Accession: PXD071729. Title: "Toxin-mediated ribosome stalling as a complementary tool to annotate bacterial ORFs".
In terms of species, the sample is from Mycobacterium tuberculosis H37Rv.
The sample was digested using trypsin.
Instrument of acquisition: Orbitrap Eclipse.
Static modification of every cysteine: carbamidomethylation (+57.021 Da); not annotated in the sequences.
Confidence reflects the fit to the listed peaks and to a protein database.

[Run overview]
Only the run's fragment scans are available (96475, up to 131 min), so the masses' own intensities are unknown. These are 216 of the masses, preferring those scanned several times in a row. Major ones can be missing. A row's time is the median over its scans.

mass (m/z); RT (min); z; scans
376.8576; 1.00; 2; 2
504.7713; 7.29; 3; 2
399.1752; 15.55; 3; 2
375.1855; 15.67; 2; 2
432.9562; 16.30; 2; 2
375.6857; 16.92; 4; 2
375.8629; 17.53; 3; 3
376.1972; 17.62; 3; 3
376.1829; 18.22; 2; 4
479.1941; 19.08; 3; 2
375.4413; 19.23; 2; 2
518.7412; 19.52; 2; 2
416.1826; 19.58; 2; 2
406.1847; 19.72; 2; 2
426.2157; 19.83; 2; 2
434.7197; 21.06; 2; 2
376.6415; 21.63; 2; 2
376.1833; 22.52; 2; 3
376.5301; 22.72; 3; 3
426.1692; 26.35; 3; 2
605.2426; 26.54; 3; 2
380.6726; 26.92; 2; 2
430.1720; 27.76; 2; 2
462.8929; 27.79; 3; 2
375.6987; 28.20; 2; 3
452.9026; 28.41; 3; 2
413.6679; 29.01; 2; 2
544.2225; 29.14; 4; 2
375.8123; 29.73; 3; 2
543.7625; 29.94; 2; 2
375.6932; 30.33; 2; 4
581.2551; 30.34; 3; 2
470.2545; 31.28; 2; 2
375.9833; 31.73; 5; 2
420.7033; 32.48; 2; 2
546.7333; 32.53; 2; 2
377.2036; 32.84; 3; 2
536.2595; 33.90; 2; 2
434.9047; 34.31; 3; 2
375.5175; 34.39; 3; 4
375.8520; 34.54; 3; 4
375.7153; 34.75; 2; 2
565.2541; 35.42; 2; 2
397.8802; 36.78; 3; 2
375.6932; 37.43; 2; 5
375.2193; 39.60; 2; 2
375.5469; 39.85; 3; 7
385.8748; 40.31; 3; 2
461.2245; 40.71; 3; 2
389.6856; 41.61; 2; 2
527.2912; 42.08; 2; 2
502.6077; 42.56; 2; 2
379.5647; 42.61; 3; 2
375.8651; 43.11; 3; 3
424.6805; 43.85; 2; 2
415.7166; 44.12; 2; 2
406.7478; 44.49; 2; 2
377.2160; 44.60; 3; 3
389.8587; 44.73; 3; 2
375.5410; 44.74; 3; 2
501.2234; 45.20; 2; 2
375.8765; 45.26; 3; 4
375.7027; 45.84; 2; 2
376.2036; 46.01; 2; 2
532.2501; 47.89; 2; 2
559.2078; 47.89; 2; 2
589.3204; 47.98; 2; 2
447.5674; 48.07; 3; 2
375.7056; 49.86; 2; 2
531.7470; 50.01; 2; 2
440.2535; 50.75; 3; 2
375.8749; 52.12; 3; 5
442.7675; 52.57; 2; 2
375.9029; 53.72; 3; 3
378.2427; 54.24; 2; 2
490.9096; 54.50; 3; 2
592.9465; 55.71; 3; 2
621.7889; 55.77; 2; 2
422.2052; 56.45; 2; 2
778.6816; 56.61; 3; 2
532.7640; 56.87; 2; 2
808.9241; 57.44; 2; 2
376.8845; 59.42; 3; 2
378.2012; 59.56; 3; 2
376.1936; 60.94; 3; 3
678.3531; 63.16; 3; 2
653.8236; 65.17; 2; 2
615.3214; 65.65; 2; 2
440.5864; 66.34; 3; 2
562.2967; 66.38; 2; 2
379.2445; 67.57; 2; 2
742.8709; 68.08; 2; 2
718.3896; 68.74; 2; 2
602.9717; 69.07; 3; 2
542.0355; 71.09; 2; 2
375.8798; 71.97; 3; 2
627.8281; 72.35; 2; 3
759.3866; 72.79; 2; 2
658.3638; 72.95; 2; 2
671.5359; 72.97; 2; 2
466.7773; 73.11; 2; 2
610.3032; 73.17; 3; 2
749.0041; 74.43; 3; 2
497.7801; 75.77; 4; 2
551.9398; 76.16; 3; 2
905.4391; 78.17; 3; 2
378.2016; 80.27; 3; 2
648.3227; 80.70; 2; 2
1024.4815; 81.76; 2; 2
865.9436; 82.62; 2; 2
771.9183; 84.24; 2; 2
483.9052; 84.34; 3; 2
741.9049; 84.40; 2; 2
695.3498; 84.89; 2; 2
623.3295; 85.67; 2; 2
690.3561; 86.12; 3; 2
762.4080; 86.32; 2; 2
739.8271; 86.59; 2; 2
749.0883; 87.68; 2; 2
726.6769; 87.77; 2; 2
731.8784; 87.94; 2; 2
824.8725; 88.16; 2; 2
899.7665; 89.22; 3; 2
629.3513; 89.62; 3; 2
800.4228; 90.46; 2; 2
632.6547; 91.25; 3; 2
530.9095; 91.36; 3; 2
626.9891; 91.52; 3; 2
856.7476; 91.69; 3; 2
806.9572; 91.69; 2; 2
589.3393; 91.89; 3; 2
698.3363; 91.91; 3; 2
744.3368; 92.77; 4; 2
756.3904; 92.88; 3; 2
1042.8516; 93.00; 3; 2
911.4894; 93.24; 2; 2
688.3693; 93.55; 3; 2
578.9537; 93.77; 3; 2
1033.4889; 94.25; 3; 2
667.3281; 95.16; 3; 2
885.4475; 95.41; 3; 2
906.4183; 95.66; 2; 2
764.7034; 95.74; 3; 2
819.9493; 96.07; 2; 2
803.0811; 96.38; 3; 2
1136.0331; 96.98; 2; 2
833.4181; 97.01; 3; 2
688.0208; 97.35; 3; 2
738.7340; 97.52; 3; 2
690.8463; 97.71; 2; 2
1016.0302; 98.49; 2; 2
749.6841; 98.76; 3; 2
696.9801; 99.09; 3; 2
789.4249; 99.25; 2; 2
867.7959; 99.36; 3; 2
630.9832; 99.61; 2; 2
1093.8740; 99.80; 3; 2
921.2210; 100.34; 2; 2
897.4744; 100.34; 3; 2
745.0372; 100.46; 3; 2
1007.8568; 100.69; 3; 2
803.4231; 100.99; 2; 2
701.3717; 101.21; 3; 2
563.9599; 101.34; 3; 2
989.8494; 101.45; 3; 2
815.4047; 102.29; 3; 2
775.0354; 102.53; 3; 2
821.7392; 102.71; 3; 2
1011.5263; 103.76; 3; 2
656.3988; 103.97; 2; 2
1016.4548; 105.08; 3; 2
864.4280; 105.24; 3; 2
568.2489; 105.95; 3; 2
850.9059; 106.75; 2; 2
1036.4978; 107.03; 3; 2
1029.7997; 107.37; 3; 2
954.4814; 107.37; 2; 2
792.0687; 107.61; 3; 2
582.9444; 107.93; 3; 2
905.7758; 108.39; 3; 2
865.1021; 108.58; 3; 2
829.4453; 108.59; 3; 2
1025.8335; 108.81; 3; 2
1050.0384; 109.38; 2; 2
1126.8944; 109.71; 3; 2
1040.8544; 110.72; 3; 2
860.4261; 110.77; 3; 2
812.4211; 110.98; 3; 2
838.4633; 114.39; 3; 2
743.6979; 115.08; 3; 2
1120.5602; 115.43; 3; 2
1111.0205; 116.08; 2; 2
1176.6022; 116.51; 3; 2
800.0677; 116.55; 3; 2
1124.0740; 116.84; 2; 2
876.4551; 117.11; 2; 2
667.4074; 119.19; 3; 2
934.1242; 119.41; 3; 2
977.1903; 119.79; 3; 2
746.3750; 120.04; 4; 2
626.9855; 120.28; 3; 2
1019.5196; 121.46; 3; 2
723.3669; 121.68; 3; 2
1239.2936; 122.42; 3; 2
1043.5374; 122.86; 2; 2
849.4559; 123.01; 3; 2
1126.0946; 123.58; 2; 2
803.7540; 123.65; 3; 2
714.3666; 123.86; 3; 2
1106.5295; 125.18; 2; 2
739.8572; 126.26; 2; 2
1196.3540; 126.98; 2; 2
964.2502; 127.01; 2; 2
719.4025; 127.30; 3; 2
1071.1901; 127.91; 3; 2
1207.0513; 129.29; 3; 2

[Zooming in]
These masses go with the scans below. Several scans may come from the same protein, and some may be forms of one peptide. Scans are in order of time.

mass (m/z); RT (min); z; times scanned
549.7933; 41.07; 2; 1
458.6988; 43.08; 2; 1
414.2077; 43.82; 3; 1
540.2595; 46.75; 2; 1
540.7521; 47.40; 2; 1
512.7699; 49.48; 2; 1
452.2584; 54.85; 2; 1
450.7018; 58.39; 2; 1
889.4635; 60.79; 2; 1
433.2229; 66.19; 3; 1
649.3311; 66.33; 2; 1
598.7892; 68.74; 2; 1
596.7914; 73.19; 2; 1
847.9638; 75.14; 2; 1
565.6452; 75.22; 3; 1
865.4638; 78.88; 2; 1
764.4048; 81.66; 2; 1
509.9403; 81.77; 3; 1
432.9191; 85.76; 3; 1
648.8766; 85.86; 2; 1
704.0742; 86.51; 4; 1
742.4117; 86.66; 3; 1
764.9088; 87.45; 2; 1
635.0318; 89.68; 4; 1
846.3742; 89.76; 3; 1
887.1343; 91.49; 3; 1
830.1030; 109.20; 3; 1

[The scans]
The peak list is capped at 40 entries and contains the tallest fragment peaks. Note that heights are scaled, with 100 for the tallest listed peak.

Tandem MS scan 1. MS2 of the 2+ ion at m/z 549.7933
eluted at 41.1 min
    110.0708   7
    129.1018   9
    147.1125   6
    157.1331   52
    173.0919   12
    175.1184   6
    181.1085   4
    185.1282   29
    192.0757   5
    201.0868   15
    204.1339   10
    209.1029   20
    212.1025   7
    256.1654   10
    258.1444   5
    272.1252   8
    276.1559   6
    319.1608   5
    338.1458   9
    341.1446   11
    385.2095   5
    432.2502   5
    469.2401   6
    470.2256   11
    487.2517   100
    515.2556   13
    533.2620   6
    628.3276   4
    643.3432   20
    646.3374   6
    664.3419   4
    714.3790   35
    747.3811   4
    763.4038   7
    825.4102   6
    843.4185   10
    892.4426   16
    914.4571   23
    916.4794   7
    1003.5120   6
Suggested sequence: ALAEAGVPNEK, 99%
Protein: Diglucosylglycerate octanoyltransferase (octT, P71725)
Assigned peaks:
    110.0708   7 ?
    129.1018   9 y1-H2O
    147.1125   6 y1
    157.1331   52 a2
    173.0919   12 internal AE-CO
    175.1184   6 ?
    181.1085   4 ?
    185.1282   29 b2
    192.0757   5 ?
    201.0868   15 internal AE
    204.1339   10 ?
    209.1029   20 ?
    212.1025   7 internal PN
    256.1654   10 b3
    258.1444   5 y2-H2O
    272.1252   8 internal AEA
    276.1559   6 y2
    319.1608   5 ?
    338.1458   9 ?
    341.1446   11 internal PNE
    385.2095   5 b4
    432.2502   5 ?
    469.2401   6 y4-H2O
    470.2256   11 y4-NH3
    487.2517   100 y4
    515.2556   13 ?
    533.2620   6 ?
    628.3276   4 ?
    643.3432   20 y6
    646.3374   6 ?
    664.3419   4 ?
    714.3790   35 y7
    747.3811   4 ?
    763.4038   7 ?
    825.4102   6 y8-H2O
    843.4185   10 y8
    892.4426   16 ?
    914.4571   23 y9
    916.4794   7 ?
    1003.5120   6 ?
Probable second peptide in the scan: AHEVTMLDGK [z=2] - 204.1339 is y2 | 209.1029 is b2 | 319.1608 is y3 | 338.1458 is b3 | 763.4038 is y7 | 892.4426 is y8

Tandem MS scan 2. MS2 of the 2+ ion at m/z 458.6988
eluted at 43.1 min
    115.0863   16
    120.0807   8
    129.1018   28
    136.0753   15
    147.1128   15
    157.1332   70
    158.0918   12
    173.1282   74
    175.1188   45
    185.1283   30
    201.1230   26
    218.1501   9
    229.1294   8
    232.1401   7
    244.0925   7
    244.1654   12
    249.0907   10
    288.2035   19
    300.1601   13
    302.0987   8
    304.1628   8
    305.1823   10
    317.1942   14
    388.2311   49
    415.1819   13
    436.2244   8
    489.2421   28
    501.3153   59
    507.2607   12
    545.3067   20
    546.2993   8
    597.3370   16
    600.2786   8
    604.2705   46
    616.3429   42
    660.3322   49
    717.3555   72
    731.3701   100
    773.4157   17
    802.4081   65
Suggested sequence: M(ox)DFAMSAK, 90%
Protein: Probable acyl-CoA dehydrogenase FadE2 (fadE2, P96831)
Assigned peaks:
    115.0863   16 ?
    120.0807   8 imm(F)
    129.1018   28 y1-H2O
    136.0753   15 ?
    147.1128   15 y1
    157.1332   70 ?
    158.0918   12 ?
    173.1282   74 ?
    175.1188   45 ?
    185.1283   30 ?
    201.1230   26 y2-NH3
    218.1501   9 y2
    229.1294   8 ?
    232.1401   7 ?
    244.0925   7 ?
    244.1654   12 ?
    249.0907   10 ?
    288.2035   19 ?
    300.1601   13 ?
    302.0987   8 ?
    304.1628   8 ?
    305.1823   10 y3
    317.1942   14 ?
    388.2311   49 ?
    415.1819   13 ?
    436.2244   8 y4
    489.2421   28 ?
    501.3153   59 ?
    507.2607   12 y5
    545.3067   20 ?
    546.2993   8 ?
    597.3370   16 ?
    600.2786   8 ?
    604.2705   46 ?
    616.3429   42 ?
    660.3322   49 ?
    717.3555   72 ?
    731.3701   100 ?
    773.4157   17 ?
    802.4081   65 ?
Probable second peptide in the scan: LADDIAAAR [z=2] - 175.1188 is y1 | 185.1283 is b2 | 317.1942 is y3 | 388.2311 is y4 | 415.1819 is b4 | 501.3153 is y5 | 616.3429 is y6 | 731.3701 is y7 | 802.4081 is y8

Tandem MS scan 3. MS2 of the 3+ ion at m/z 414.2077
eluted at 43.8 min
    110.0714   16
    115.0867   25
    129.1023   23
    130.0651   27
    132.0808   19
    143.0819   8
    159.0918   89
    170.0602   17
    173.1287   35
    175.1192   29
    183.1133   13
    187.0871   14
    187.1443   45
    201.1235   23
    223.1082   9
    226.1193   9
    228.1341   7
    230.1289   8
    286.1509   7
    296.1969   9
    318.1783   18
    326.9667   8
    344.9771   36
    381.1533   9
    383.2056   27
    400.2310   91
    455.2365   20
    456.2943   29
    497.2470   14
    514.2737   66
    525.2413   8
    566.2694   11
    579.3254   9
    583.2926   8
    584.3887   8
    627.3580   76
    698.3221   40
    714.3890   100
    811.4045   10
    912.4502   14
Suggested sequence: AAWTIDQHGNK, 99%
Protein: Probable acyl-CoA dehydrogenase FadE2 (fadE2, P96831)
Assigned peaks:
    110.0714   16 imm(H)
    115.0867   25 a2
    129.1023   23 y1-H2O
    130.0651   27 ?
    132.0808   19 ?
    143.0819   8 b2
    159.0918   89 imm(W)
    170.0602   17 ?
    173.1287   35 ?
    175.1192   29 ?
    183.1133   13 ?
    187.0871   14 ?
    187.1443   45 ?
    201.1235   23 ?
    223.1082   9 ?
    226.1193   9 ?
    228.1341   7 ?
    230.1289   8 ?
    286.1509   7 ?
    296.1969   9 ?
    318.1783   18 y3
    326.9667   8 ?
    344.9771   36 ?
    381.1533   9 internal DQH
    383.2056   27 ?
    400.2310   91 ?
    455.2365   20 y4
    456.2943   29 ?
    497.2470   14 ?
    514.2737   66 ?
    525.2413   8 ?
    566.2694   11 y5-NH3
    579.3254   9 ?
    583.2926   8 y5
    584.3887   8 ?
    627.3580   76 ?
    698.3221   40 y6
    714.3890   100 ?
    811.4045   10 y7
    912.4502   14 y8
Probable second peptide in the scan: LSLNPQR [z=2] - 175.1192 is y1 | 201.1235 is b2 | 400.2310 is y3 | 514.2737 is y4 | 627.3580 is y5 | 714.3890 is y6

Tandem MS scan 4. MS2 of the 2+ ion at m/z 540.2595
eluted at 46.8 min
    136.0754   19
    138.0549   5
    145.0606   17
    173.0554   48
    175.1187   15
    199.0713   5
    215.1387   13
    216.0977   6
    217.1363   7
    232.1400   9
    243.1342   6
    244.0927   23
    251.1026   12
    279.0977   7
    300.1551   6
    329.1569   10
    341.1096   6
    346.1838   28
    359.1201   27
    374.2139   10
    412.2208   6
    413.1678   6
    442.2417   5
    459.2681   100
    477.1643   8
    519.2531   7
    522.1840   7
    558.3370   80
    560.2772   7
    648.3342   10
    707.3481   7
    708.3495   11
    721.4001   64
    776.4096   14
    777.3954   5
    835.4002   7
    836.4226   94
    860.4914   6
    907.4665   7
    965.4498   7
Suggested sequence: DGADYVINGR, 99%
Protein: Probable acyl-CoA dehydrogenase FadE2 (fadE2, P96831)
Assigned peaks:
    136.0754   19 imm(Y)
    138.0549   5 ?
    145.0606   17 a2
    173.0554   48 b2
    175.1187   15 y1
    199.0713   5 ?
    215.1387   13 ?
    216.0977   6 a3
    217.1363   7 ?
    232.1400   9 y2
    243.1342   6 ?
    244.0927   23 b3
    251.1026   12 internal DY-CO
    279.0977   7 internal DY
    300.1551   6 ?
    329.1569   10 y3-NH3
    341.1096   6 b4-H2O
    346.1838   28 y3
    359.1201   27 b4
    374.2139   10 ?
    412.2208   6 ?
    413.1678   6 ?
    442.2417   5 y4-NH3
    459.2681   100 y4
    477.1643   8 ?
    519.2531   7 ?
    522.1840   7 b5
    558.3370   80 y5
    560.2772   7 ?
    648.3342   10 ?
    707.3481   7 ?
    708.3495   11 ?
    721.4001   64 y6
    776.4096   14 ?
    777.3954   5 ?
    835.4002   7 ?
    836.4226   94 y7
    860.4914   6 ?
    907.4665   7 y8
    965.4498   7 ?
Probable second peptide in the scan: LEGAFADGAAR [z=2] - 243.1342 is b2 | 300.1551 is b3 | 374.2139 is y4 | 560.2772 is y6 | 707.3481 is y7

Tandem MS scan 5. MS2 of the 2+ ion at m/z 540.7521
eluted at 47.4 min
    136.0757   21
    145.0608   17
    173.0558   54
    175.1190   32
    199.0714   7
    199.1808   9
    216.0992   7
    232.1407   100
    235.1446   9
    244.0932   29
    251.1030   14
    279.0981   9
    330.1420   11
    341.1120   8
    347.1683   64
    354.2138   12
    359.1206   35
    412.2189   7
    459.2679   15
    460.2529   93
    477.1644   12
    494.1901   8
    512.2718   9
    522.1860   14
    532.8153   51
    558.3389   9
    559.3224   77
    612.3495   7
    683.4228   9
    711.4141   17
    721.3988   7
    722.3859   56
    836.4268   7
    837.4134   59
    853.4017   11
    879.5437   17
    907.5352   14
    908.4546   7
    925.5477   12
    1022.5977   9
Relative to scan 4, the neutral mass is about 0.99 Da heavier. The peaks in common include scan 4's b2, b3, b4, b5, y1 and y2. Moved by the same mass: that scan's y3 to 347.1683, y4 to 460.2529, y5 to 559.3224, y6 to 722.3859, y7 to 837.4134.
Suggested sequence: DGADYVIN(deam)GR, 99%
Protein: Probable acyl-CoA dehydrogenase FadE2 (fadE2, P96831)
Assigned peaks:
    136.0757   21 imm(Y)
    145.0608   17 a2
    173.0558   54 b2
    175.1190   32 y1
    199.0714   7 ?
    199.1808   9 ?
    216.0992   7 a3
    232.1407   100 y2
    235.1446   9 ?
    244.0932   29 b3
    251.1030   14 internal DY-CO
    279.0981   9 internal DY
    330.1420   11 y3-NH3
    341.1120   8 b4-H2O
    347.1683   64 y3
    354.2138   12 ?
    359.1206   35 b4
    412.2189   7 ?
    459.2679   15 ?
    460.2529   93 y4
    477.1644   12 ?
    494.1901   8 a5
    512.2718   9 ?
    522.1860   14 b5
    532.8153   51 ?
    558.3389   9 ?
    559.3224   77 y5
    612.3495   7 ?
    683.4228   9 ?
    711.4141   17 ?
    721.3988   7 ?
    722.3859   56 y6
    836.4268   7 ?
    837.4134   59 y7
    853.4017   11 ?
    879.5437   17 ?
    907.5352   14 ?
    908.4546   7 y8
    925.5477   12 ?
    1022.5977   9 ?

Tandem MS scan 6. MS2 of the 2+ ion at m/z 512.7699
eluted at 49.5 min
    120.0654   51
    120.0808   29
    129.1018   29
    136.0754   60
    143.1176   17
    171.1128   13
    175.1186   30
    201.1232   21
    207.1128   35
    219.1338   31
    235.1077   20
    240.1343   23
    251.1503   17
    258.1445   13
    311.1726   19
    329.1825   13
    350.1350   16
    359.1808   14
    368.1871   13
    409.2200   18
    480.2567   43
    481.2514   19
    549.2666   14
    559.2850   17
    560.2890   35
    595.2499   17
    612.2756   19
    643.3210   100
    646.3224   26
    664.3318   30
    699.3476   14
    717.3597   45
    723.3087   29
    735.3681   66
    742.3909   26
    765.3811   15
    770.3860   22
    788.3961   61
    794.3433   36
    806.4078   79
Suggested sequence: EKSTFAAAVT, 99%
Protein: Probable acyl-CoA dehydrogenase FadE2 (fadE2, P96831)
Assigned peaks:
    120.0654   51 y1
    120.0808   29 imm(F)
    129.1018   29 ?
    136.0754   60 ?
    143.1176   17 internal AV-CO
    171.1128   13 internal AV
    175.1186   30 ?
    201.1232   21 y2-H2O
    207.1128   35 ?
    219.1338   31 y2
    235.1077   20 ?
    240.1343   23 b2-H2O
    251.1503   17 ?
    258.1445   13 b2
    311.1726   19 ?
    329.1825   13 ?
    350.1350   16 ?
    359.1808   14 b7-H2O++
    368.1871   13 b7++
    409.2200   18 ?
    480.2567   43 ?
    481.2514   19 ?
    549.2666   14 ?
    559.2850   17 ?
    560.2890   35 ?
    595.2499   17 ?
    612.2756   19 ?
    643.3210   100 ?
    646.3224   26 b6-H2O
    664.3318   30 b6
    699.3476   14 ?
    717.3597   45 b7-H2O
    723.3087   29 ?
    735.3681   66 b7
    742.3909   26 ?
    765.3811   15 ?
    770.3860   22 ?
    788.3961   61 b8-H2O
    794.3433   36 ?
    806.4078   79 b8

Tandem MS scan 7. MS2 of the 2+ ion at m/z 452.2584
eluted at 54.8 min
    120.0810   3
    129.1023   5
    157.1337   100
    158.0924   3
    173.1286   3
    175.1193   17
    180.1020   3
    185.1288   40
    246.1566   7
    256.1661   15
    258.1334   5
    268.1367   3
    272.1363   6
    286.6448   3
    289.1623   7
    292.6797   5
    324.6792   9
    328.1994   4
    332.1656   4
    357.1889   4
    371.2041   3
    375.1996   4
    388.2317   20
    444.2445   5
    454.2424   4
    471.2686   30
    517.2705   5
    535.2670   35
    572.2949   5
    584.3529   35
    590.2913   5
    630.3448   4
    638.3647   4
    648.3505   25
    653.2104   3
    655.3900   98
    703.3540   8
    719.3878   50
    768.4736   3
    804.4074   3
Suggested sequence: ALALM(ox)VNR, 99%
Protein: Probable acyl-CoA dehydrogenase FadE2 (fadE2, P96831)
Assigned peaks:
    120.0810   3 ?
    129.1023   5 ?
    157.1337   100 a2
    158.0924   3 y1-NH3
    173.1286   3 ?
    175.1193   17 y1
    180.1020   3 ?
    185.1288   40 b2
    246.1566   7 ?
    256.1661   15 b3
    258.1334   5 ?
    268.1367   3 y4++
    272.1363   6 y2-NH3
    286.6448   3 ?
    289.1623   7 y2
    292.6797   5 y5-CH4SO++
    324.6792   9 y5++
    328.1994   4 ?
    332.1656   4 internal ALM(ox)
    357.1889   4 ?
    371.2041   3 y3-NH3
    375.1996   4 ?
    388.2317   20 y3
    444.2445   5 ?
    454.2424   4 ?
    471.2686   30 y4-CH4SO
    517.2705   5 ?
    535.2670   35 y4
    572.2949   5 ?
    584.3529   35 y5-CH4SO
    590.2913   5 ?
    630.3448   4 ?
    638.3647   4 ?
    648.3505   25 y5
    653.2104   3 ?
    655.3900   98 y6-CH4SO
    703.3540   8 ?
    719.3878   50 y6
    768.4736   3 y7-CH4SO
    804.4074   3 ?

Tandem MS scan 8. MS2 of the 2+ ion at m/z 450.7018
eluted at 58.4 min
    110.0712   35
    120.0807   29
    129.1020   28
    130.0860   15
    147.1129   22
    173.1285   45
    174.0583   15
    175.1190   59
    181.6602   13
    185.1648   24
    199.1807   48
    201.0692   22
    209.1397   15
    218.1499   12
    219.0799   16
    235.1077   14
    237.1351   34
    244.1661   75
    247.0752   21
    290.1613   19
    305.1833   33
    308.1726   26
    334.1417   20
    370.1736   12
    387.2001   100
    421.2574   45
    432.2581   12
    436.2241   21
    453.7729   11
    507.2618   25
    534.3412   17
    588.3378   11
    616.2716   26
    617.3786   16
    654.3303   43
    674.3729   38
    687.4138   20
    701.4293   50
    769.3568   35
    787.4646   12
Compared with scan 2, the neutral mass is about 15.99 Da lighter. Recurring here: that scan's y1, y2, y3, y4 and y5.
Suggested sequence: MDFAMSAK, 99%
Protein: Probable acyl-CoA dehydrogenase FadE2 (fadE2, P96831)
Assigned peaks:
    110.0712   35 ?
    120.0807   29 imm(F)
    129.1020   28 y1-H2O
    130.0860   15 y1-NH3
    147.1129   22 y1
    173.1285   45 ?
    174.0583   15 ?
    175.1190   59 ?
    181.6602   13 ?
    185.1648   24 ?
    199.1807   48 ?
    201.0692   22 ?
    209.1397   15 ?
    218.1499   12 y2
    219.0799   16 a2
    235.1077   14 ?
    237.1351   34 ?
    244.1661   75 ?
    247.0752   21 b2
    290.1613   19 ?
    305.1833   33 y3
    308.1726   26 ?
    334.1417   20 internal DFA
    370.1736   12 ?
    387.2001   100 ?
    421.2574   45 ?
    432.2581   12 ?
    436.2241   21 y4
    453.7729   11 ?
    507.2618   25 y5
    534.3412   17 ?
    588.3378   11 ?
    616.2716   26 ?
    617.3786   16 ?
    654.3303   43 y6
    674.3729   38 ?
    687.4138   20 ?
    701.4293   50 ?
    769.3568   35 y7
    787.4646   12 ?

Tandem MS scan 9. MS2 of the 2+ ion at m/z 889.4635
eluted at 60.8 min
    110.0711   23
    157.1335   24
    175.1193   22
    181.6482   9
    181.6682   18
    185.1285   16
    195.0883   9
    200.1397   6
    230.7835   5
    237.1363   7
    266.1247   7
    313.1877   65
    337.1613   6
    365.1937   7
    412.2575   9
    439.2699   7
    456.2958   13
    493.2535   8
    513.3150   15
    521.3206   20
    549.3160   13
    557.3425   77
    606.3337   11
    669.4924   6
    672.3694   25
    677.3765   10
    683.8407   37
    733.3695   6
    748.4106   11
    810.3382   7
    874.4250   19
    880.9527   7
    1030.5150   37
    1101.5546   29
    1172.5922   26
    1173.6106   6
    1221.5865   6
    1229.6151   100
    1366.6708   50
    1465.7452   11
Suggested sequence: AIQVHGAAGVSDDTPLAR, 99%
Protein: Probable acyl-CoA dehydrogenase FadE2 (fadE2, P96831)
Assigned peaks:
    110.0711   23 imm(H)
    157.1335   24 a2
    175.1193   22 y1
    181.6482   9 ?
    181.6682   18 ?
    185.1285   16 b2
    195.0883   9 internal HG
    200.1397   6 ?
    230.7835   5 ?
    237.1363   7 internal VH
    266.1247   7 internal HGA
    313.1877   65 b3
    337.1613   6 internal HGAA
    365.1937   7 internal QVH
    412.2575   9 b4
    439.2699   7 y4-NH3
    456.2958   13 y4
    493.2535   8 ?
    513.3150   15 ?
    521.3206   20 a5
    549.3160   13 b5
    557.3425   77 y5
    606.3337   11 b6
    669.4924   6 ?
    672.3694   25 y6
    677.3765   10 b7
    683.8407   37 y14++
    733.3695   6 y15++
    748.4106   11 b8
    810.3382   7 ?
    874.4250   19 y8
    880.9527   7 precursor-NH3++
    1030.5150   37 y10
    1101.5546   29 y11
    1172.5922   26 y12
    1173.6106   6 ?
    1221.5865   6 b13
    1229.6151   100 y13
    1366.6708   50 y14
    1465.7452   11 y15

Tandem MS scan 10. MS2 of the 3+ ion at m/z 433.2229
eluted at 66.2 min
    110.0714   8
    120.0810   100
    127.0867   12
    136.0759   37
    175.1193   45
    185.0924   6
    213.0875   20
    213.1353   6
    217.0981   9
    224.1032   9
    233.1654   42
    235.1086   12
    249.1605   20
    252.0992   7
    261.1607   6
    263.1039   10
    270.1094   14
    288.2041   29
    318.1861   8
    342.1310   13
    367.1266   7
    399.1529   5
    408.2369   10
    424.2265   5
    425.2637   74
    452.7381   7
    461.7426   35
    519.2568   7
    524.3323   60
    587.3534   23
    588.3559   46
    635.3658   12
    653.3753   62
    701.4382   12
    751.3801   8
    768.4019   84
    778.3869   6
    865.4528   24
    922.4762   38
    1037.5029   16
Suggested sequence: IFDGPDEVHLR, 99%
Protein: Probable acyl-CoA dehydrogenase FadE2 (fadE2, P96831)
Assigned peaks:
    110.0714   8 imm(H)
    120.0810   100 imm(F)
    127.0867   12 ?
    136.0759   37 ?
    175.1193   45 y1
    185.0924   6 internal PD-CO
    213.0875   20 internal PD
    213.1353   6 y3++
    217.0981   9 ?
    224.1032   9 ?
    233.1654   42 a2
    235.1086   12 internal FD-CO
    249.1605   20 ?
    252.0992   7 ?
    261.1607   6 b2
    263.1039   10 internal FD
    270.1094   14 internal DGP
    288.2041   29 y2
    318.1861   8 y5-H2O++
    342.1310   13 internal PDE
    367.1266   7 ?
    399.1529   5 internal GPDE
    408.2369   10 y3-NH3
    424.2265   5 y7-H2O++
    425.2637   74 y3
    452.7381   7 y8-H2O++
    461.7426   35 y8++
    519.2568   7 y9++
    524.3323   60 y4
    587.3534   23 ?
    588.3559   46 ?
    635.3658   12 y5-H2O
    653.3753   62 y5
    701.4382   12 ?
    751.3801   8 y6-NH3
    768.4019   84 y6
    778.3869   6 ?
    865.4528   24 y7
    922.4762   38 y8
    1037.5029   16 y9

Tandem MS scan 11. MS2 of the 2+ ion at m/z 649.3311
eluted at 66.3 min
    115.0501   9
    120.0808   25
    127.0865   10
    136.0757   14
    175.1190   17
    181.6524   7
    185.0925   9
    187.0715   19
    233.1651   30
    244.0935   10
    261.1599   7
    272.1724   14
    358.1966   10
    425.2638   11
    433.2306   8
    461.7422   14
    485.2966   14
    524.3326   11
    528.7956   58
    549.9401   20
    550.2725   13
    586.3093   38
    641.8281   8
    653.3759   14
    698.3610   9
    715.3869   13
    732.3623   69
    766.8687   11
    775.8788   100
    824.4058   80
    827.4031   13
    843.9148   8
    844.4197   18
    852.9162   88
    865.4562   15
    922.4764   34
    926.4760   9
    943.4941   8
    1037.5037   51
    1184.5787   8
The same neutral mass as scan 10, in a different charge state and at about the same time. Shared peaks include scan 10's y1, y3, y4, y5, y7, y8, y8++ and y9.
Suggested sequence: IFDGPDEVHLR, 99%
Protein: Probable acyl-CoA dehydrogenase FadE2 (fadE2, P96831)
Assigned peaks:
    115.0501   9 ?
    120.0808   25 imm(F)
    127.0865   10 ?
    136.0757   14 ?
    175.1190   17 y1
    181.6524   7 ?
    185.0925   9 ?
    187.0715   19 ?
    233.1651   30 a2
    244.0935   10 ?
    261.1599   7 b2
    272.1724   14 ?
    358.1966   10 ?
    425.2638   11 y3
    433.2306   8 y7++
    461.7422   14 y8++
    485.2966   14 ?
    524.3326   11 y4
    528.7956   58 ?
    549.9401   20 ?
    550.2725   13 ?
    586.3093   38 ?
    641.8281   8 ?
    653.3759   14 y5
    698.3610   9 ?
    715.3869   13 ?
    732.3623   69 ?
    766.8687   11 ?
    775.8788   100 ?
    824.4058   80 ?
    827.4031   13 ?
    843.9148   8 ?
    844.4197   18 ?
    852.9162   88 ?
    865.4562   15 y7
    922.4764   34 y8
    926.4760   9 ?
    943.4941   8 ?
    1037.5037   51 y9
    1184.5787   8 y10
Probable second peptide in the scan: GGEGPSYEDLVETEGRPR [z=3] - 115.0501 is b2 | 244.0935 is b3 | 272.1724 is y2 | 485.2966 is y4 | 715.3869 is y6 | 943.4941 is y8

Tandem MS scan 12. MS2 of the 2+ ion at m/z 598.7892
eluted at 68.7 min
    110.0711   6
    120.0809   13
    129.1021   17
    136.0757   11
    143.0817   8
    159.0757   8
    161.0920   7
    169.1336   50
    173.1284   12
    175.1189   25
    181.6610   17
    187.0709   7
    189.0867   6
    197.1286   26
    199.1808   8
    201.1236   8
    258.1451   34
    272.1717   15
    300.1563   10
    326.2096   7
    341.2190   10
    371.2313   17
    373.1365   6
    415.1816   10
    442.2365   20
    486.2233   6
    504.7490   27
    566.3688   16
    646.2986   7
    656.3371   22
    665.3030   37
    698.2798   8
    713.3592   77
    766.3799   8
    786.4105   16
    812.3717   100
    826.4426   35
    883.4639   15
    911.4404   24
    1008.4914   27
Suggested sequence: STPVFGW(kyn)QDR, 85%
Protein: Probable acyl-CoA dehydrogenase FadE2 (fadE2, P96831)
Assigned peaks:
    110.0711   6 ?
    120.0809   13 imm(F)
    129.1021   17 ?
    136.0757   11 ?
    143.0817   8 ?
    159.0757   8 ?
    161.0920   7 a2
    169.1336   50 ?
    173.1284   12 ?
    175.1189   25 y1
    181.6610   17 ?
    187.0709   7 ?
    189.0867   6 b2
    197.1286   26 ?
    199.1808   8 ?
    201.1236   8 ?
    258.1451   34 a3
    272.1717   15 ?
    300.1563   10 ?
    326.2096   7 ?
    341.2190   10 ?
    371.2313   17 ?
    373.1365   6 ?
    415.1816   10 ?
    442.2365   20 ?
    486.2233   6 ?
    504.7490   27 y8++
    566.3688   16 ?
    646.2986   7 ?
    656.3371   22 ?
    665.3030   37 y5
    698.2798   8 ?
    713.3592   77 ?
    766.3799   8 ?
    786.4105   16 ?
    812.3717   100 y6
    826.4426   35 ?
    883.4639   15 ?
    911.4404   24 y7
    1008.4914   27 y8

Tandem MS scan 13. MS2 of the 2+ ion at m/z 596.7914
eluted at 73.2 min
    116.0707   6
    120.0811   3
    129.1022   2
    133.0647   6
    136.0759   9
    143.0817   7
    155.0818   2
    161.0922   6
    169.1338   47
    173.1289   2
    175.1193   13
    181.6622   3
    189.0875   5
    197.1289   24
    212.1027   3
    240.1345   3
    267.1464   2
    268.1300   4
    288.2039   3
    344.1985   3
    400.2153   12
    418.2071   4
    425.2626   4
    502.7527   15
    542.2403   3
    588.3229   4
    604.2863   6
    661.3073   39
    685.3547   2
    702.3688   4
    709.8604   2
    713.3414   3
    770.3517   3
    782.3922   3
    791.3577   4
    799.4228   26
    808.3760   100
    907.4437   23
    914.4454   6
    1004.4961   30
Compared with scan 12, the neutral mass is about 4.00 Da lighter. Shared peaks include that scan's b2 and y1. Shifted by that mass, divided by the ion's charge: that scan's y5 to 661.3073, y6 to 808.3760, y7 to 907.4437, y8 to 1004.4961, y8++ to 502.7527.
Suggested sequence: STPVFGWQDR, 99%
Protein: Probable acyl-CoA dehydrogenase FadE2 (fadE2, P96831)
Assigned peaks:
    116.0707   6 ?
    120.0811   3 imm(F)
    129.1022   2 ?
    133.0647   6 ?
    136.0759   9 ?
    143.0817   7 ?
    155.0818   2 ?
    161.0922   6 a2
    169.1338   47 internal PV-CO
    173.1289   2 ?
    175.1193   13 y1
    181.6622   3 ?
    189.0875   5 b2
    197.1289   24 internal PV
    212.1027   3 ?
    240.1345   3 ?
    267.1464   2 ?
    268.1300   4 b3-H2O
    288.2039   3 ?
    344.1985   3 internal PVF
    400.2153   12 ?
    418.2071   4 y3
    425.2626   4 ?
    502.7527   15 y8++
    542.2403   3 ?
    588.3229   4 ?
    604.2863   6 y4
    661.3073   39 y5
    685.3547   2 ?
    702.3688   4 ?
    709.8604   2 ?
    713.3414   3 ?
    770.3517   3 ?
    782.3922   3 ?
    791.3577   4 ?
    799.4228   26 ?
    808.3760   100 y6
    907.4437   23 y7
    914.4454   6 ?
    1004.4961   30 y8
Probable second peptide in the scan: YGPGMGQALDPNYHLR [z=3] - 288.2039 is y2 | 425.2626 is y3 | 588.3229 is y4 | 702.3688 is y5 | 799.4228 is y6 | 914.4454 is y7

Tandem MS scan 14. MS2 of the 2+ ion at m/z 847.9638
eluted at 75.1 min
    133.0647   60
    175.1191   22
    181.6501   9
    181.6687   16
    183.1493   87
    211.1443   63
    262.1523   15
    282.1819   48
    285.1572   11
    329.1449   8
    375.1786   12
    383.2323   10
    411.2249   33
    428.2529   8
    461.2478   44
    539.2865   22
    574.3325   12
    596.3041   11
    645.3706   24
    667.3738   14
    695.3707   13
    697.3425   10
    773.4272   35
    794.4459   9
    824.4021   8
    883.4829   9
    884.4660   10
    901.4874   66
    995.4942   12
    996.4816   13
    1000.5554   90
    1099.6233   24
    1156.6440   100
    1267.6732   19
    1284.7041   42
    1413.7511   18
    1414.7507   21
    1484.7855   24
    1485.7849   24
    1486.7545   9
Suggested sequence: PLAEQGVVQQAIAQSR, 99%
Protein: Probable acyl-CoA dehydrogenase FadE2 (fadE2, P96831)
Assigned peaks:
    133.0647   60 ?
    175.1191   22 y1
    181.6501   9 ?
    181.6687   16 ?
    183.1493   87 a2
    211.1443   63 b2
    262.1523   15 y2
    282.1819   48 b3
    285.1572   11 internal QGV
    329.1449   8 internal AEQ
    375.1786   12 ?
    383.2323   10 a4
    411.2249   33 b4
    428.2529   8 ?
    461.2478   44 y4
    539.2865   22 b5
    574.3325   12 y5
    596.3041   11 b6
    645.3706   24 y6
    667.3738   14 ?
    695.3707   13 b7
    697.3425   10 ?
    773.4272   35 y7
    794.4459   9 b8
    824.4021   8 ?
    883.4829   9 y8-H2O
    884.4660   10 y8-NH3
    901.4874   66 y8
    995.4942   12 ?
    996.4816   13 ?
    1000.5554   90 y9
    1099.6233   24 y10
    1156.6440   100 y11
    1267.6732   19 y12-NH3
    1284.7041   42 y12
    1413.7511   18 y13
    1414.7507   21 y13 M+1
    1484.7855   24 y14
    1485.7849   24 y14 M+1
    1486.7545   9 ?

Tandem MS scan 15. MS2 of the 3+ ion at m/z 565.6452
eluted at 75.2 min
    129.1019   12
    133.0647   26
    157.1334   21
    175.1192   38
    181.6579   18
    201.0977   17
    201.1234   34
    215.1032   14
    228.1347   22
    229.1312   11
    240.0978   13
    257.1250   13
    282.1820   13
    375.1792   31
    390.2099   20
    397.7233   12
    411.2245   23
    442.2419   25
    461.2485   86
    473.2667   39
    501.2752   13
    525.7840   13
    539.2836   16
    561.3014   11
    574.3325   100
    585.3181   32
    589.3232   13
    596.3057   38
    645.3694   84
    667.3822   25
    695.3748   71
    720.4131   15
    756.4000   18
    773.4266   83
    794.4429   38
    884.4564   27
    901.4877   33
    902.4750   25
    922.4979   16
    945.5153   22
Same neutral mass as scan 14, at another charge and at about the same time. The peaks in common include scan 14's b7, b8, y1, y4, y5, y6, y7 and y8.
Suggested sequence: PLAEQGVVQQAIAQSR, 99%
Protein: Probable acyl-CoA dehydrogenase FadE2 (fadE2, P96831)
Assigned peaks:
    129.1019   12 ?
    133.0647   26 ?
    157.1334   21 ?
    175.1192   38 y1
    181.6579   18 ?
    201.0977   17 ?
    201.1234   34 ?
    215.1032   14 ?
    228.1347   22 internal VQ
    229.1312   11 internal QQ-CO
    240.0978   13 ?
    257.1250   13 internal QQ
    282.1820   13 b3
    375.1792   31 ?
    390.2099   20 y3
    397.7233   12 ?
    411.2245   23 b4
    442.2419   25 y8-H2O++
    461.2485   86 y4
    473.2667   39 ?
    501.2752   13 ?
    525.7840   13 ?
    539.2836   16 b5
    561.3014   11 ?
    574.3325   100 y5
    585.3181   32 ?
    589.3232   13 ?
    596.3057   38 b6
    645.3694   84 y6
    667.3822   25 a7
    695.3748   71 b7
    720.4131   15 ?
    756.4000   18 y7-NH3
    773.4266   83 y7
    794.4429   38 b8
    884.4564   27 y8-NH3
    901.4877   33 y8
    902.4750   25 ?
    922.4979   16 b9
    945.5153   22 ?

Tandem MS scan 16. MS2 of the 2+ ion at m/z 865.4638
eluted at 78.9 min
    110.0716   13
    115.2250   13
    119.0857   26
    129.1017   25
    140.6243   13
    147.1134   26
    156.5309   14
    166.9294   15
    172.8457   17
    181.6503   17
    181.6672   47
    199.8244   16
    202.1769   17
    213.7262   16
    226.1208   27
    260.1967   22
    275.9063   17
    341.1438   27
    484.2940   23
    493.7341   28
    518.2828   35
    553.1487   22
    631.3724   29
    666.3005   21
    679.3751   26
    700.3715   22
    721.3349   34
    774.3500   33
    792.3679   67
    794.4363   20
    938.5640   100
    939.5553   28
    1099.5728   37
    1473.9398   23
Suggested sequence: AAGPADHTAPPIIEELK, 99%
Protein: Probable acyl-CoA dehydrogenase FadE2 (fadE2, P96831)
Assigned peaks:
    110.0716   13 imm(H)
    115.2250   13 ?
    119.0857   26 ?
    129.1017   25 y1-H2O
    140.6243   13 ?
    147.1134   26 y1
    156.5309   14 ?
    166.9294   15 ?
    172.8457   17 ?
    181.6503   17 ?
    181.6672   47 ?
    199.8244   16 ?
    202.1769   17 ?
    213.7262   16 ?
    226.1208   27 internal AGP
    260.1967   22 y2
    275.9063   17 ?
    341.1438   27 ?
    484.2940   23 ?
    493.7341   28 b11++
    518.2828   35 y4
    553.1487   22 ?
    631.3724   29 y5
    666.3005   21 ?
    679.3751   26 internal PPIIEE
    700.3715   22 ?
    721.3349   34 b8
    774.3500   33 b9-H2O
    792.3679   67 b9
    794.4363   20 y15++
    938.5640   100 y8
    939.5553   28 ?
    1099.5728   37 b12
    1473.9398   23 ?

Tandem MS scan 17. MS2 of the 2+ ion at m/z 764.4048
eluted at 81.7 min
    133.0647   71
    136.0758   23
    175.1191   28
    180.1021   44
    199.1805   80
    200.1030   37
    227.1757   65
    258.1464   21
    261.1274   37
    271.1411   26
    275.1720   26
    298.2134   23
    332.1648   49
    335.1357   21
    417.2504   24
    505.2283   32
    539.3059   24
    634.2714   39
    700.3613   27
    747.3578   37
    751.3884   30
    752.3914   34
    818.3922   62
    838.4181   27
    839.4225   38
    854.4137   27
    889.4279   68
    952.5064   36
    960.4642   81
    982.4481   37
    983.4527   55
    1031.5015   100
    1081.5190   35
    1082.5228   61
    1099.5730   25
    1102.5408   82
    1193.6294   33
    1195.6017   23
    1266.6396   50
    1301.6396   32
Suggested sequence: LLAQAAAAALEDDQK, 99%
Protein: Possible secreted protein (Rv0394c, P95202)
Assigned peaks:
    133.0647   71 ?
    136.0758   23 ?
    175.1191   28 ?
    180.1021   44 ?
    199.1805   80 a2
    200.1030   37 internal AQ
    227.1757   65 b2
    258.1464   21 y2-NH3
    261.1274   37 ?
    271.1411   26 internal AQA
    275.1720   26 y2
    298.2134   23 b3
    332.1648   49 ?
    335.1357   21 ?
    417.2504   24 ?
    505.2283   32 y4
    539.3059   24 ?
    634.2714   39 y5
    700.3613   27 ?
    747.3578   37 y6
    751.3884   30 ?
    752.3914   34 ?
    818.3922   62 y7
    838.4181   27 ?
    839.4225   38 ?
    854.4137   27 ?
    889.4279   68 y8
    952.5064   36 ?
    960.4642   81 y9
    982.4481   37 ?
    983.4527   55 ?
    1031.5015   100 y10
    1081.5190   35 ?
    1082.5228   61 ?
    1099.5730   25 ?
    1102.5408   82 y11
    1193.6294   33 ?
    1195.6017   23 ?
    1266.6396   50 ?
    1301.6396   32 y13

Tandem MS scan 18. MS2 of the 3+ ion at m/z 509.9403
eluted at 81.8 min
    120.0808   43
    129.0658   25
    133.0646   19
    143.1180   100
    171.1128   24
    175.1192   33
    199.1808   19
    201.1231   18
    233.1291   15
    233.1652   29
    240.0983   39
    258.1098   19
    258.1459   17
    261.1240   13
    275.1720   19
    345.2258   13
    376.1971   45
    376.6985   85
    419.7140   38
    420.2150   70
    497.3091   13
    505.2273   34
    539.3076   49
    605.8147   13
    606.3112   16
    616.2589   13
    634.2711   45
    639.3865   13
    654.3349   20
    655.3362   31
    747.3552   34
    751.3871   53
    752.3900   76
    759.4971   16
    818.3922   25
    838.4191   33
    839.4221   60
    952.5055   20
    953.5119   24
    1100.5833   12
Same neutral mass as scan 17, in a different charge state and at about the same time. The peaks in common include that scan's y2, y4, y5, y6 and y7.
Suggested sequence: LLAQAAAAALEDDQK, 99%
Protein: Possible secreted protein (Rv0394c, P95202)
Assigned peaks:
    120.0808   43 ?
    129.0658   25 ?
    133.0646   19 ?
    143.1180   100 ?
    171.1128   24 ?
    175.1192   33 ?
    199.1808   19 a2
    201.1231   18 ?
    233.1291   15 ?
    233.1652   29 ?
    240.0983   39 ?
    258.1098   19 ?
    258.1459   17 y2-NH3
    261.1240   13 ?
    275.1720   19 y2
    345.2258   13 ?
    376.1971   45 ?
    376.6985   85 ?
    419.7140   38 ?
    420.2150   70 ?
    497.3091   13 b5
    505.2273   34 y4
    539.3076   49 ?
    605.8147   13 ?
    606.3112   16 ?
    616.2589   13 y5-H2O
    634.2711   45 y5
    639.3865   13 b7
    654.3349   20 ?
    655.3362   31 ?
    747.3552   34 y6
    751.3871   53 ?
    752.3900   76 ?
    759.4971   16 ?
    818.3922   25 y7
    838.4191   33 ?
    839.4221   60 ?
    952.5055   20 ?
    953.5119   24 ?
    1100.5833   12 ?
Probable second peptide in the scan: GLEQFLSPDGHAVR [z=3] - 171.1128 is b2 | 175.1192 is y1 | 345.2258 is y3 | 539.3076 is y5 | 654.3349 is y6 | 751.3871 is y7 | 838.4191 is y8

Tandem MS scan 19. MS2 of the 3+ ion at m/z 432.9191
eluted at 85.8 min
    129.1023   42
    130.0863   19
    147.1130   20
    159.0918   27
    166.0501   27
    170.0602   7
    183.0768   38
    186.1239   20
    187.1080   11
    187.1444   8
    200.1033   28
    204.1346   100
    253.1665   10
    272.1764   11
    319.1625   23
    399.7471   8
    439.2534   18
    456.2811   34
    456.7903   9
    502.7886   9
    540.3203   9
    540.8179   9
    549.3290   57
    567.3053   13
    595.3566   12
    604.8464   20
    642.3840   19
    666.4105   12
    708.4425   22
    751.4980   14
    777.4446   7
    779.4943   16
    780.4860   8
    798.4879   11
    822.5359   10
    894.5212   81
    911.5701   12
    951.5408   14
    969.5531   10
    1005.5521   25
Suggested sequence: AQWLRPLLDGK, 99%
Protein: Probable acyl-CoA dehydrogenase FadE2 (fadE2, P96831)
Assigned peaks:
    129.1023   42 y1-H2O
    130.0863   19 y1-NH3
    147.1130   20 y1
    159.0918   27 imm(W)
    166.0501   27 ?
    170.0602   7 ?
    183.0768   38 b2-NH3
    186.1239   20 y2-H2O
    187.1080   11 y2-NH3
    187.1444   8 ?
    200.1033   28 b2
    204.1346   100 y2
    253.1665   10 ?
    272.1764   11 ?
    319.1625   23 y3
    399.7471   8 y7++
    439.2534   18 internal PLLD
    456.2811   34 ?
    456.7903   9 ?
    502.7886   9 ?
    540.3203   9 y9-H2O++
    540.8179   9 y9-NH3++
    549.3290   57 y9++
    567.3053   13 b10-NH3++
    595.3566   12 ?
    604.8464   20 y10-NH3++
    642.3840   19 y6
    666.4105   12 ?
    708.4425   22 ?
    751.4980   14 ?
    777.4446   7 ?
    779.4943   16 ?
    780.4860   8 ?
    798.4879   11 y7
    822.5359   10 ?
    894.5212   81 ?
    911.5701   12 y8
    951.5408   14 ?
    969.5531   10 ?
    1005.5521   25 ?

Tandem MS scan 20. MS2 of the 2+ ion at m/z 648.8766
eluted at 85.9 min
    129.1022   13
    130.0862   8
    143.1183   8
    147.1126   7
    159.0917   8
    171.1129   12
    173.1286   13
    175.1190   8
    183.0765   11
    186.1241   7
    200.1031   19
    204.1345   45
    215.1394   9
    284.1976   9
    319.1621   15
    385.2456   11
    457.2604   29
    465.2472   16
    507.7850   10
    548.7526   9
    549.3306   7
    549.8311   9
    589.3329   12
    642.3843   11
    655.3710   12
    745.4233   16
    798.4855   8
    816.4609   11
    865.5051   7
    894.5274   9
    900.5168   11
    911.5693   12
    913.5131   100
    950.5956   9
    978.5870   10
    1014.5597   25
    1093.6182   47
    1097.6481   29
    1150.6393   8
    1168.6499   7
The same neutral mass as scan 19, at another charge and at about the same time. Recurring here: scan 19's b2, y1, y2, y3, y6, y7, y8 and y9++.
Suggested sequence: AQWLRPLLDGK, 99%
Protein: Probable acyl-CoA dehydrogenase FadE2 (fadE2, P96831)
Assigned peaks:
    129.1022   13 y1-H2O
    130.0862   8 y1-NH3
    143.1183   8 ?
    147.1126   7 y1
    159.0917   8 imm(W)
    171.1129   12 ?
    173.1286   13 ?
    175.1190   8 ?
    183.0765   11 b2-NH3
    186.1241   7 y2-H2O
    200.1031   19 b2
    204.1345   45 y2
    215.1394   9 ?
    284.1976   9 ?
    319.1621   15 y3
    385.2456   11 ?
    457.2604   29 ?
    465.2472   16 ?
    507.7850   10 ?
    548.7526   9 ?
    549.3306   7 y9++
    549.8311   9 y9++ M+1
    589.3329   12 ?
    642.3843   11 y6
    655.3710   12 b5
    745.4233   16 ?
    798.4855   8 y7
    816.4609   11 ?
    865.5051   7 b7
    894.5274   9 ?
    900.5168   11 ?
    911.5693   12 y8
    913.5131   100 ?
    950.5956   9 a8
    978.5870   10 b8
    1014.5597   25 ?
    1093.6182   47 b9
    1097.6481   29 y9
    1150.6393   8 b10
    1168.6499   7 ?
Probable second peptide in the scan: VAITPAGVAELTR [z=2] - 171.1129 is b2 | 175.1190 is y1 | 284.1976 is b3 | 385.2456 is b4 | 589.3329 is y5 | 745.4233 is y7 | 816.4609 is y8 | 913.5131 is y9 | 1014.5597 is y10

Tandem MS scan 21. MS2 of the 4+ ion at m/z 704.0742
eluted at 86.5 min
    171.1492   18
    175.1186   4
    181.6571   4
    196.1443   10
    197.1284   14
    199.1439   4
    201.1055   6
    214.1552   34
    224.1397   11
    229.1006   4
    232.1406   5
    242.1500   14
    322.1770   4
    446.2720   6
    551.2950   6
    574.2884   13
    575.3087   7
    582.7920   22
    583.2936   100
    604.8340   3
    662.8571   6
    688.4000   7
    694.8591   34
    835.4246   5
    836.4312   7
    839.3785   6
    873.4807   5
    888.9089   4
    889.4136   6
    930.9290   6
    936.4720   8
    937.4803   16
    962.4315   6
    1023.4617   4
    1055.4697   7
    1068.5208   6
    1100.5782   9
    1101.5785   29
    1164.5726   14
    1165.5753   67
Suggested sequence: unassigned

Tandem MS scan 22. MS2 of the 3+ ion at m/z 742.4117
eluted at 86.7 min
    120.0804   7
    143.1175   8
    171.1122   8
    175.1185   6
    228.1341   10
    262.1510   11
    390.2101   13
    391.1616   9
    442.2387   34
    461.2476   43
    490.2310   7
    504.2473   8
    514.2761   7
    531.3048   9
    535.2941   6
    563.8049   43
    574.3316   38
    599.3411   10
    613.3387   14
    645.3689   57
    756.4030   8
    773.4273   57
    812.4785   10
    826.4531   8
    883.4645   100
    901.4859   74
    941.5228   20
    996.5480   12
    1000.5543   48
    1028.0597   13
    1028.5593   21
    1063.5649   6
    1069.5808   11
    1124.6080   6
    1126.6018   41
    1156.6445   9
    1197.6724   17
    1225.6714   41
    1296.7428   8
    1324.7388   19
Compared with scan 15, this peptide measures about 530.30 Da heavier. Recurring here: scan 15's y1, y3, y4, y5, y6, y7 and y8. Shifted by that mass: scan 15's b3 to 812.4785 (b8 here), b4 to 941.5228 (b9 here), b5 to 1069.5808 (b10 here), b6 to 1126.6018 (b11 here), b7 to 1225.6714 (b12 here).
Suggested sequence: VAFGRPLAEQGVVQQAIAQSR, 99%
Protein: Probable acyl-CoA dehydrogenase FadE2 (fadE2, P96831)
Assigned peaks:
    120.0804   7 imm(F)
    143.1175   8 a2
    171.1122   8 b2
    175.1185   6 y1
    228.1341   10 internal VQ
    262.1510   11 y2
    390.2101   13 y3
    391.1616   9 ?
    442.2387   34 y8-H2O++
    461.2476   43 y4
    490.2310   7 ?
    504.2473   8 ?
    514.2761   7 b5-NH3
    531.3048   9 b5
    535.2941   6 b10++
    563.8049   43 b11++
    574.3316   38 y5
    599.3411   10 ?
    613.3387   14 b12++
    645.3689   57 y6
    756.4030   8 y7-NH3
    773.4273   57 y7
    812.4785   10 b8
    826.4531   8 b16++
    883.4645   100 ?
    901.4859   74 y8
    941.5228   20 b9
    996.5480   12 ?
    1000.5543   48 y9
    1028.0597   13 y19++
    1028.5593   21 y19++ M+1
    1063.5649   6 ?
    1069.5808   11 b10
    1124.6080   6 ?
    1126.6018   41 b11
    1156.6445   9 y11
    1197.6724   17 a12
    1225.6714   41 b12
    1296.7428   8 a13
    1324.7388   19 b13
Probable second peptide in the scan: VDFGALPPEINSAR [z=2] - 490.2310 is b5 | 883.4645 is y8 | 996.5480 is y9 | 1124.6080 is y11

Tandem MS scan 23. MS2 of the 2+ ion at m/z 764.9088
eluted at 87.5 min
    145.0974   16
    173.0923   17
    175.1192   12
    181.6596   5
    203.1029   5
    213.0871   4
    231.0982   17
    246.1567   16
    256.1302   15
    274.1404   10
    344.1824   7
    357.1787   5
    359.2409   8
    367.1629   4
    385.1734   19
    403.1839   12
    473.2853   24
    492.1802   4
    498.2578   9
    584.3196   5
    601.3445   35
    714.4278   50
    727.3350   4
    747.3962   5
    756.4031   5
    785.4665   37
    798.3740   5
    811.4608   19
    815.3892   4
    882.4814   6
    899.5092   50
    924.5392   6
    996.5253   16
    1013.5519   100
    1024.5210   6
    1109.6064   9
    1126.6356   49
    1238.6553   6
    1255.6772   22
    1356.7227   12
Suggested sequence: none found

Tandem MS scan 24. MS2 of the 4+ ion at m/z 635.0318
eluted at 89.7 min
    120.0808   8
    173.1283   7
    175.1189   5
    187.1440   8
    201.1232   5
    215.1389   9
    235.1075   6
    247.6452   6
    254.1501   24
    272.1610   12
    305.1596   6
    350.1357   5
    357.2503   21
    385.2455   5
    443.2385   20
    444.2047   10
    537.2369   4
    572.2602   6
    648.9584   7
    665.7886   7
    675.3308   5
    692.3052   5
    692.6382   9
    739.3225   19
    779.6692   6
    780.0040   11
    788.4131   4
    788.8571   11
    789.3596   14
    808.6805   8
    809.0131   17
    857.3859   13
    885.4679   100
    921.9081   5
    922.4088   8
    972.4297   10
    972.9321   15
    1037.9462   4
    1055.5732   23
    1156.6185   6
Suggested sequence: LSDFMTEHVFGAEADYDDYRR, 99%
Protein: Probable acyl-CoA dehydrogenase FadE2 (fadE2, P96831)
Assigned peaks:
    120.0808   8 imm(F)
    173.1283   7 a2
    175.1189   5 y1
    187.1440   8 ?
    201.1232   5 b2
    215.1389   9 ?
    235.1075   6 ?
    247.6452   6 y3++
    254.1501   24 ?
    272.1610   12 ?
    305.1596   6 y4++
    350.1357   5 internal SDF
    357.2503   21 ?
    385.2455   5 ?
    443.2385   20 ?
    444.2047   10 y6++
    537.2369   4 y8++
    572.2602   6 ?
    648.9584   7 ?
    665.7886   7 y11++
    675.3308   5 ?
    692.3052   5 y17+++
    692.6382   9 y17+++ M+1
    739.3225   19 y12++
    779.6692   6 y19+++
    780.0040   11 y19+++ M+1
    788.4131   4 ?
    788.8571   11 y13++
    789.3596   14 y13++ M+1
    808.6805   8 y20+++
    809.0131   17 y20+++ M+1
    857.3859   13 y14++
    885.4679   100 ?
    921.9081   5 y15++
    922.4088   8 y15++ M+1
    972.4297   10 y16++
    972.9321   15 y16++ M+1
    1037.9462   4 y17++
    1055.5732   23 ?
    1156.6185   6 ?
Probable second peptide in the scan: ITGLPLEEIER [z=2] - 215.1389 is b2 | 272.1610 is b3 | 385.2455 is b4 | 675.3308 is y5 | 788.4131 is y6 | 885.4679 is y7 | 1055.5732 is y9 | 1156.6185 is y10

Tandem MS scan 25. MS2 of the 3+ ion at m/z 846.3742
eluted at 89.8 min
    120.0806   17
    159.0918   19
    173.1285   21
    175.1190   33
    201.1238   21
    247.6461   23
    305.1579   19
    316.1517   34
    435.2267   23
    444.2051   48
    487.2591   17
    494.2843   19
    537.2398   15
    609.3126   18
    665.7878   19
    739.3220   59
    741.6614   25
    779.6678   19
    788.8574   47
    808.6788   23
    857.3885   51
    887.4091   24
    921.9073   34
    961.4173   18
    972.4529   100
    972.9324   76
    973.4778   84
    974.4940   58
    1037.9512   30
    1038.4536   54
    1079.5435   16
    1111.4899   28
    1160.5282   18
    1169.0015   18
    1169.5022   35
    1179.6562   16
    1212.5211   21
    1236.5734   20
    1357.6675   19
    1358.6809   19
Same neutral mass as scan 24, at another charge and at about the same time. Shared peaks include that scan's y11++, y12++, y13++, y14++, y15++, y17++, y19+++ and y20+++.
Suggested sequence: LSDFMTEHVFGAEADYDDYRR, 99%
Protein: Probable acyl-CoA dehydrogenase FadE2 (fadE2, P96831)
Assigned peaks:
    120.0806   17 imm(F)
    159.0918   19 ?
    173.1285   21 a2
    175.1190   33 y1
    201.1238   21 b2
    247.6461   23 y3++
    305.1579   19 y4++
    316.1517   34 b3
    435.2267   23 ?
    444.2051   48 y6++
    487.2591   17 ?
    494.2843   19 y3
    537.2398   15 y8++
    609.3126   18 y4
    665.7878   19 y11++
    739.3220   59 y12++
    741.6614   25 ?
    779.6678   19 y19+++
    788.8574   47 y13++
    808.6788   23 y20+++
    857.3885   51 y14++
    887.4091   24 y6
    921.9073   34 y15++
    961.4173   18 b8
    972.4529   100 ?
    972.9324   76 ?
    973.4778   84 ?
    974.4940   58 ?
    1037.9512   30 y17++
    1038.4536   54 y17++ M+1
    1079.5435   16 ?
    1111.4899   28 y18++
    1160.5282   18 ?
    1169.0015   18 y19++
    1169.5022   35 y19++ M+1
    1179.6562   16 ?
    1212.5211   21 y20++
    1236.5734   20 ?
    1357.6675   19 ?
    1358.6809   19 ?

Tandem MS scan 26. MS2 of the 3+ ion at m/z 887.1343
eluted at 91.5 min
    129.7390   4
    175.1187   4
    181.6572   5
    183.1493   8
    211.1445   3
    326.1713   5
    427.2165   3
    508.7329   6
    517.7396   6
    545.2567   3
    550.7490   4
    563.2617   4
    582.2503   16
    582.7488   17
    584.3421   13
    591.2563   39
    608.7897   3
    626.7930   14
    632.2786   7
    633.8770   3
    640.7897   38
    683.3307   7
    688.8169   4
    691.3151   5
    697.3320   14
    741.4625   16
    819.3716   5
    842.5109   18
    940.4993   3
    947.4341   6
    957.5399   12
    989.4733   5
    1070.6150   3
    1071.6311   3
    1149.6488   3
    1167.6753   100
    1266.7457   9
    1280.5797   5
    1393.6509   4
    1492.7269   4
Suggested sequence: PDAAAHQQQSM(ox)VLVPIDTPGVTIVR, 99%
Protein: Probable acyl-CoA dehydrogenase FadE2 (fadE2, P96831)
Assigned peaks:
    129.7390   4 ?
    175.1187   4 y1
    181.6572   5 ?
    183.1493   8 internal PI-CO
    211.1445   3 internal PI
    326.1713   5 internal PID
    427.2165   3 internal PIDT
    508.7329   6 b10-H2O++
    517.7396   6 b10++
    545.2567   3 ?
    550.7490   4 ?
    563.2617   4 b6
    582.2503   16 b11-H2O++
    582.7488   17 b11-NH3++
    584.3421   13 y11++
    591.2563   39 b11++
    608.7897   3 ?
    626.7930   14 ?
    632.2786   7 b12-NH3++
    633.8770   3 y12++
    640.7897   38 b12++
    683.3307   7 ?
    688.8169   4 b13-NH3++
    691.3151   5 b7
    697.3320   14 b13++
    741.4625   16 y7
    819.3716   5 b8
    842.5109   18 y8
    940.4993   3 ?
    947.4341   6 b9
    957.5399   12 y9
    989.4733   5 ?
    1070.6150   3 y10
    1071.6311   3 ?
    1149.6488   3 ?
    1167.6753   100 y11
    1266.7457   9 y12
    1280.5797   5 b12
    1393.6509   4 b13
    1492.7269   4 b14

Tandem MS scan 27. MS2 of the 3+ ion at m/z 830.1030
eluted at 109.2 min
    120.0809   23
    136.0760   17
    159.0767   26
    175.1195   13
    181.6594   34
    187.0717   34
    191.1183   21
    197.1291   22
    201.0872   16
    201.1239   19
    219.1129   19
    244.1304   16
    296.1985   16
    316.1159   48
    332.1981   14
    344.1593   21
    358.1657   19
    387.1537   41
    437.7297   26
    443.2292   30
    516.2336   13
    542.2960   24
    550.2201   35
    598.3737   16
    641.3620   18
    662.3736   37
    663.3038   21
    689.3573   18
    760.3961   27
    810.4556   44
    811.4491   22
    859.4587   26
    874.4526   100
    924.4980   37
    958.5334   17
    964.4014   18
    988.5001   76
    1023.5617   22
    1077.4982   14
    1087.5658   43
Suggested sequence: unidentified

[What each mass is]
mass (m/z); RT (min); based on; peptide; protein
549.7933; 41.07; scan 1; ALAEAGVPNEK; octT
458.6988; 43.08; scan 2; M(ox)DFAMSAK; fadE2
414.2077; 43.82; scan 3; AAWTIDQHGNK; fadE2
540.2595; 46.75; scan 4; DGADYVINGR; fadE2
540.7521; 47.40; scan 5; DGADYVIN(deam)GR; fadE2
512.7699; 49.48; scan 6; EKSTFAAAVT; fadE2
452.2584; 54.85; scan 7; ALALM(ox)VNR; fadE2
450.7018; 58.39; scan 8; MDFAMSAK; fadE2
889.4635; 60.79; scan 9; AIQVHGAAGVSDDTPLAR; fadE2
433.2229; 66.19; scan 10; IFDGPDEVHLR; fadE2
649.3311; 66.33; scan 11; IFDGPDEVHLR; fadE2
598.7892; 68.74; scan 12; STPVFGW(kyn)QDR; fadE2
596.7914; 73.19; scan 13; STPVFGWQDR; fadE2
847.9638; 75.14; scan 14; PLAEQGVVQQAIAQSR; fadE2
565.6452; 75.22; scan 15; PLAEQGVVQQAIAQSR; fadE2
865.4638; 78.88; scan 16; AAGPADHTAPPIIEELK; fadE2
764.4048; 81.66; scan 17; LLAQAAAAALEDDQK; Possible secreted protein (P95202)
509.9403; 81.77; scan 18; LLAQAAAAALEDDQK; Possible secreted protein (P95202)
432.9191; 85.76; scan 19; AQWLRPLLDGK; fadE2
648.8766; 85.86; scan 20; AQWLRPLLDGK; fadE2
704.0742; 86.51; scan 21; unknown; -
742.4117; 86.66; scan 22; VAFGRPLAEQGVVQQAIAQSR; fadE2
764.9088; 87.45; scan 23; unknown; -
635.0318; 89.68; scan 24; LSDFMTEHVFGAEADYDDYRR; fadE2
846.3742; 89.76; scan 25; LSDFMTEHVFGAEADYDDYRR; fadE2
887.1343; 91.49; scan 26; PDAAAHQQQSM(ox)VLVPIDTPGVTIVR; fadE2
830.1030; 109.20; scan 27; unknown; -

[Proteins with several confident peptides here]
- Scans 2, 3, 4, 5, 6, 7, 8, 9, 10, 11, 12, 13, 14, 15, 16, 19, 20, 22, 24, 25 and 26: 14 peptides of Probable acyl-CoA dehydrogenase FadE2 (fadE2, P96831). These scans cover residues 1-8, 16-53, 118-128, 155-164, 187-221, 272-279, 284-304, 317-327, 351-368, 378-388 and 398-407 of its 407 residues.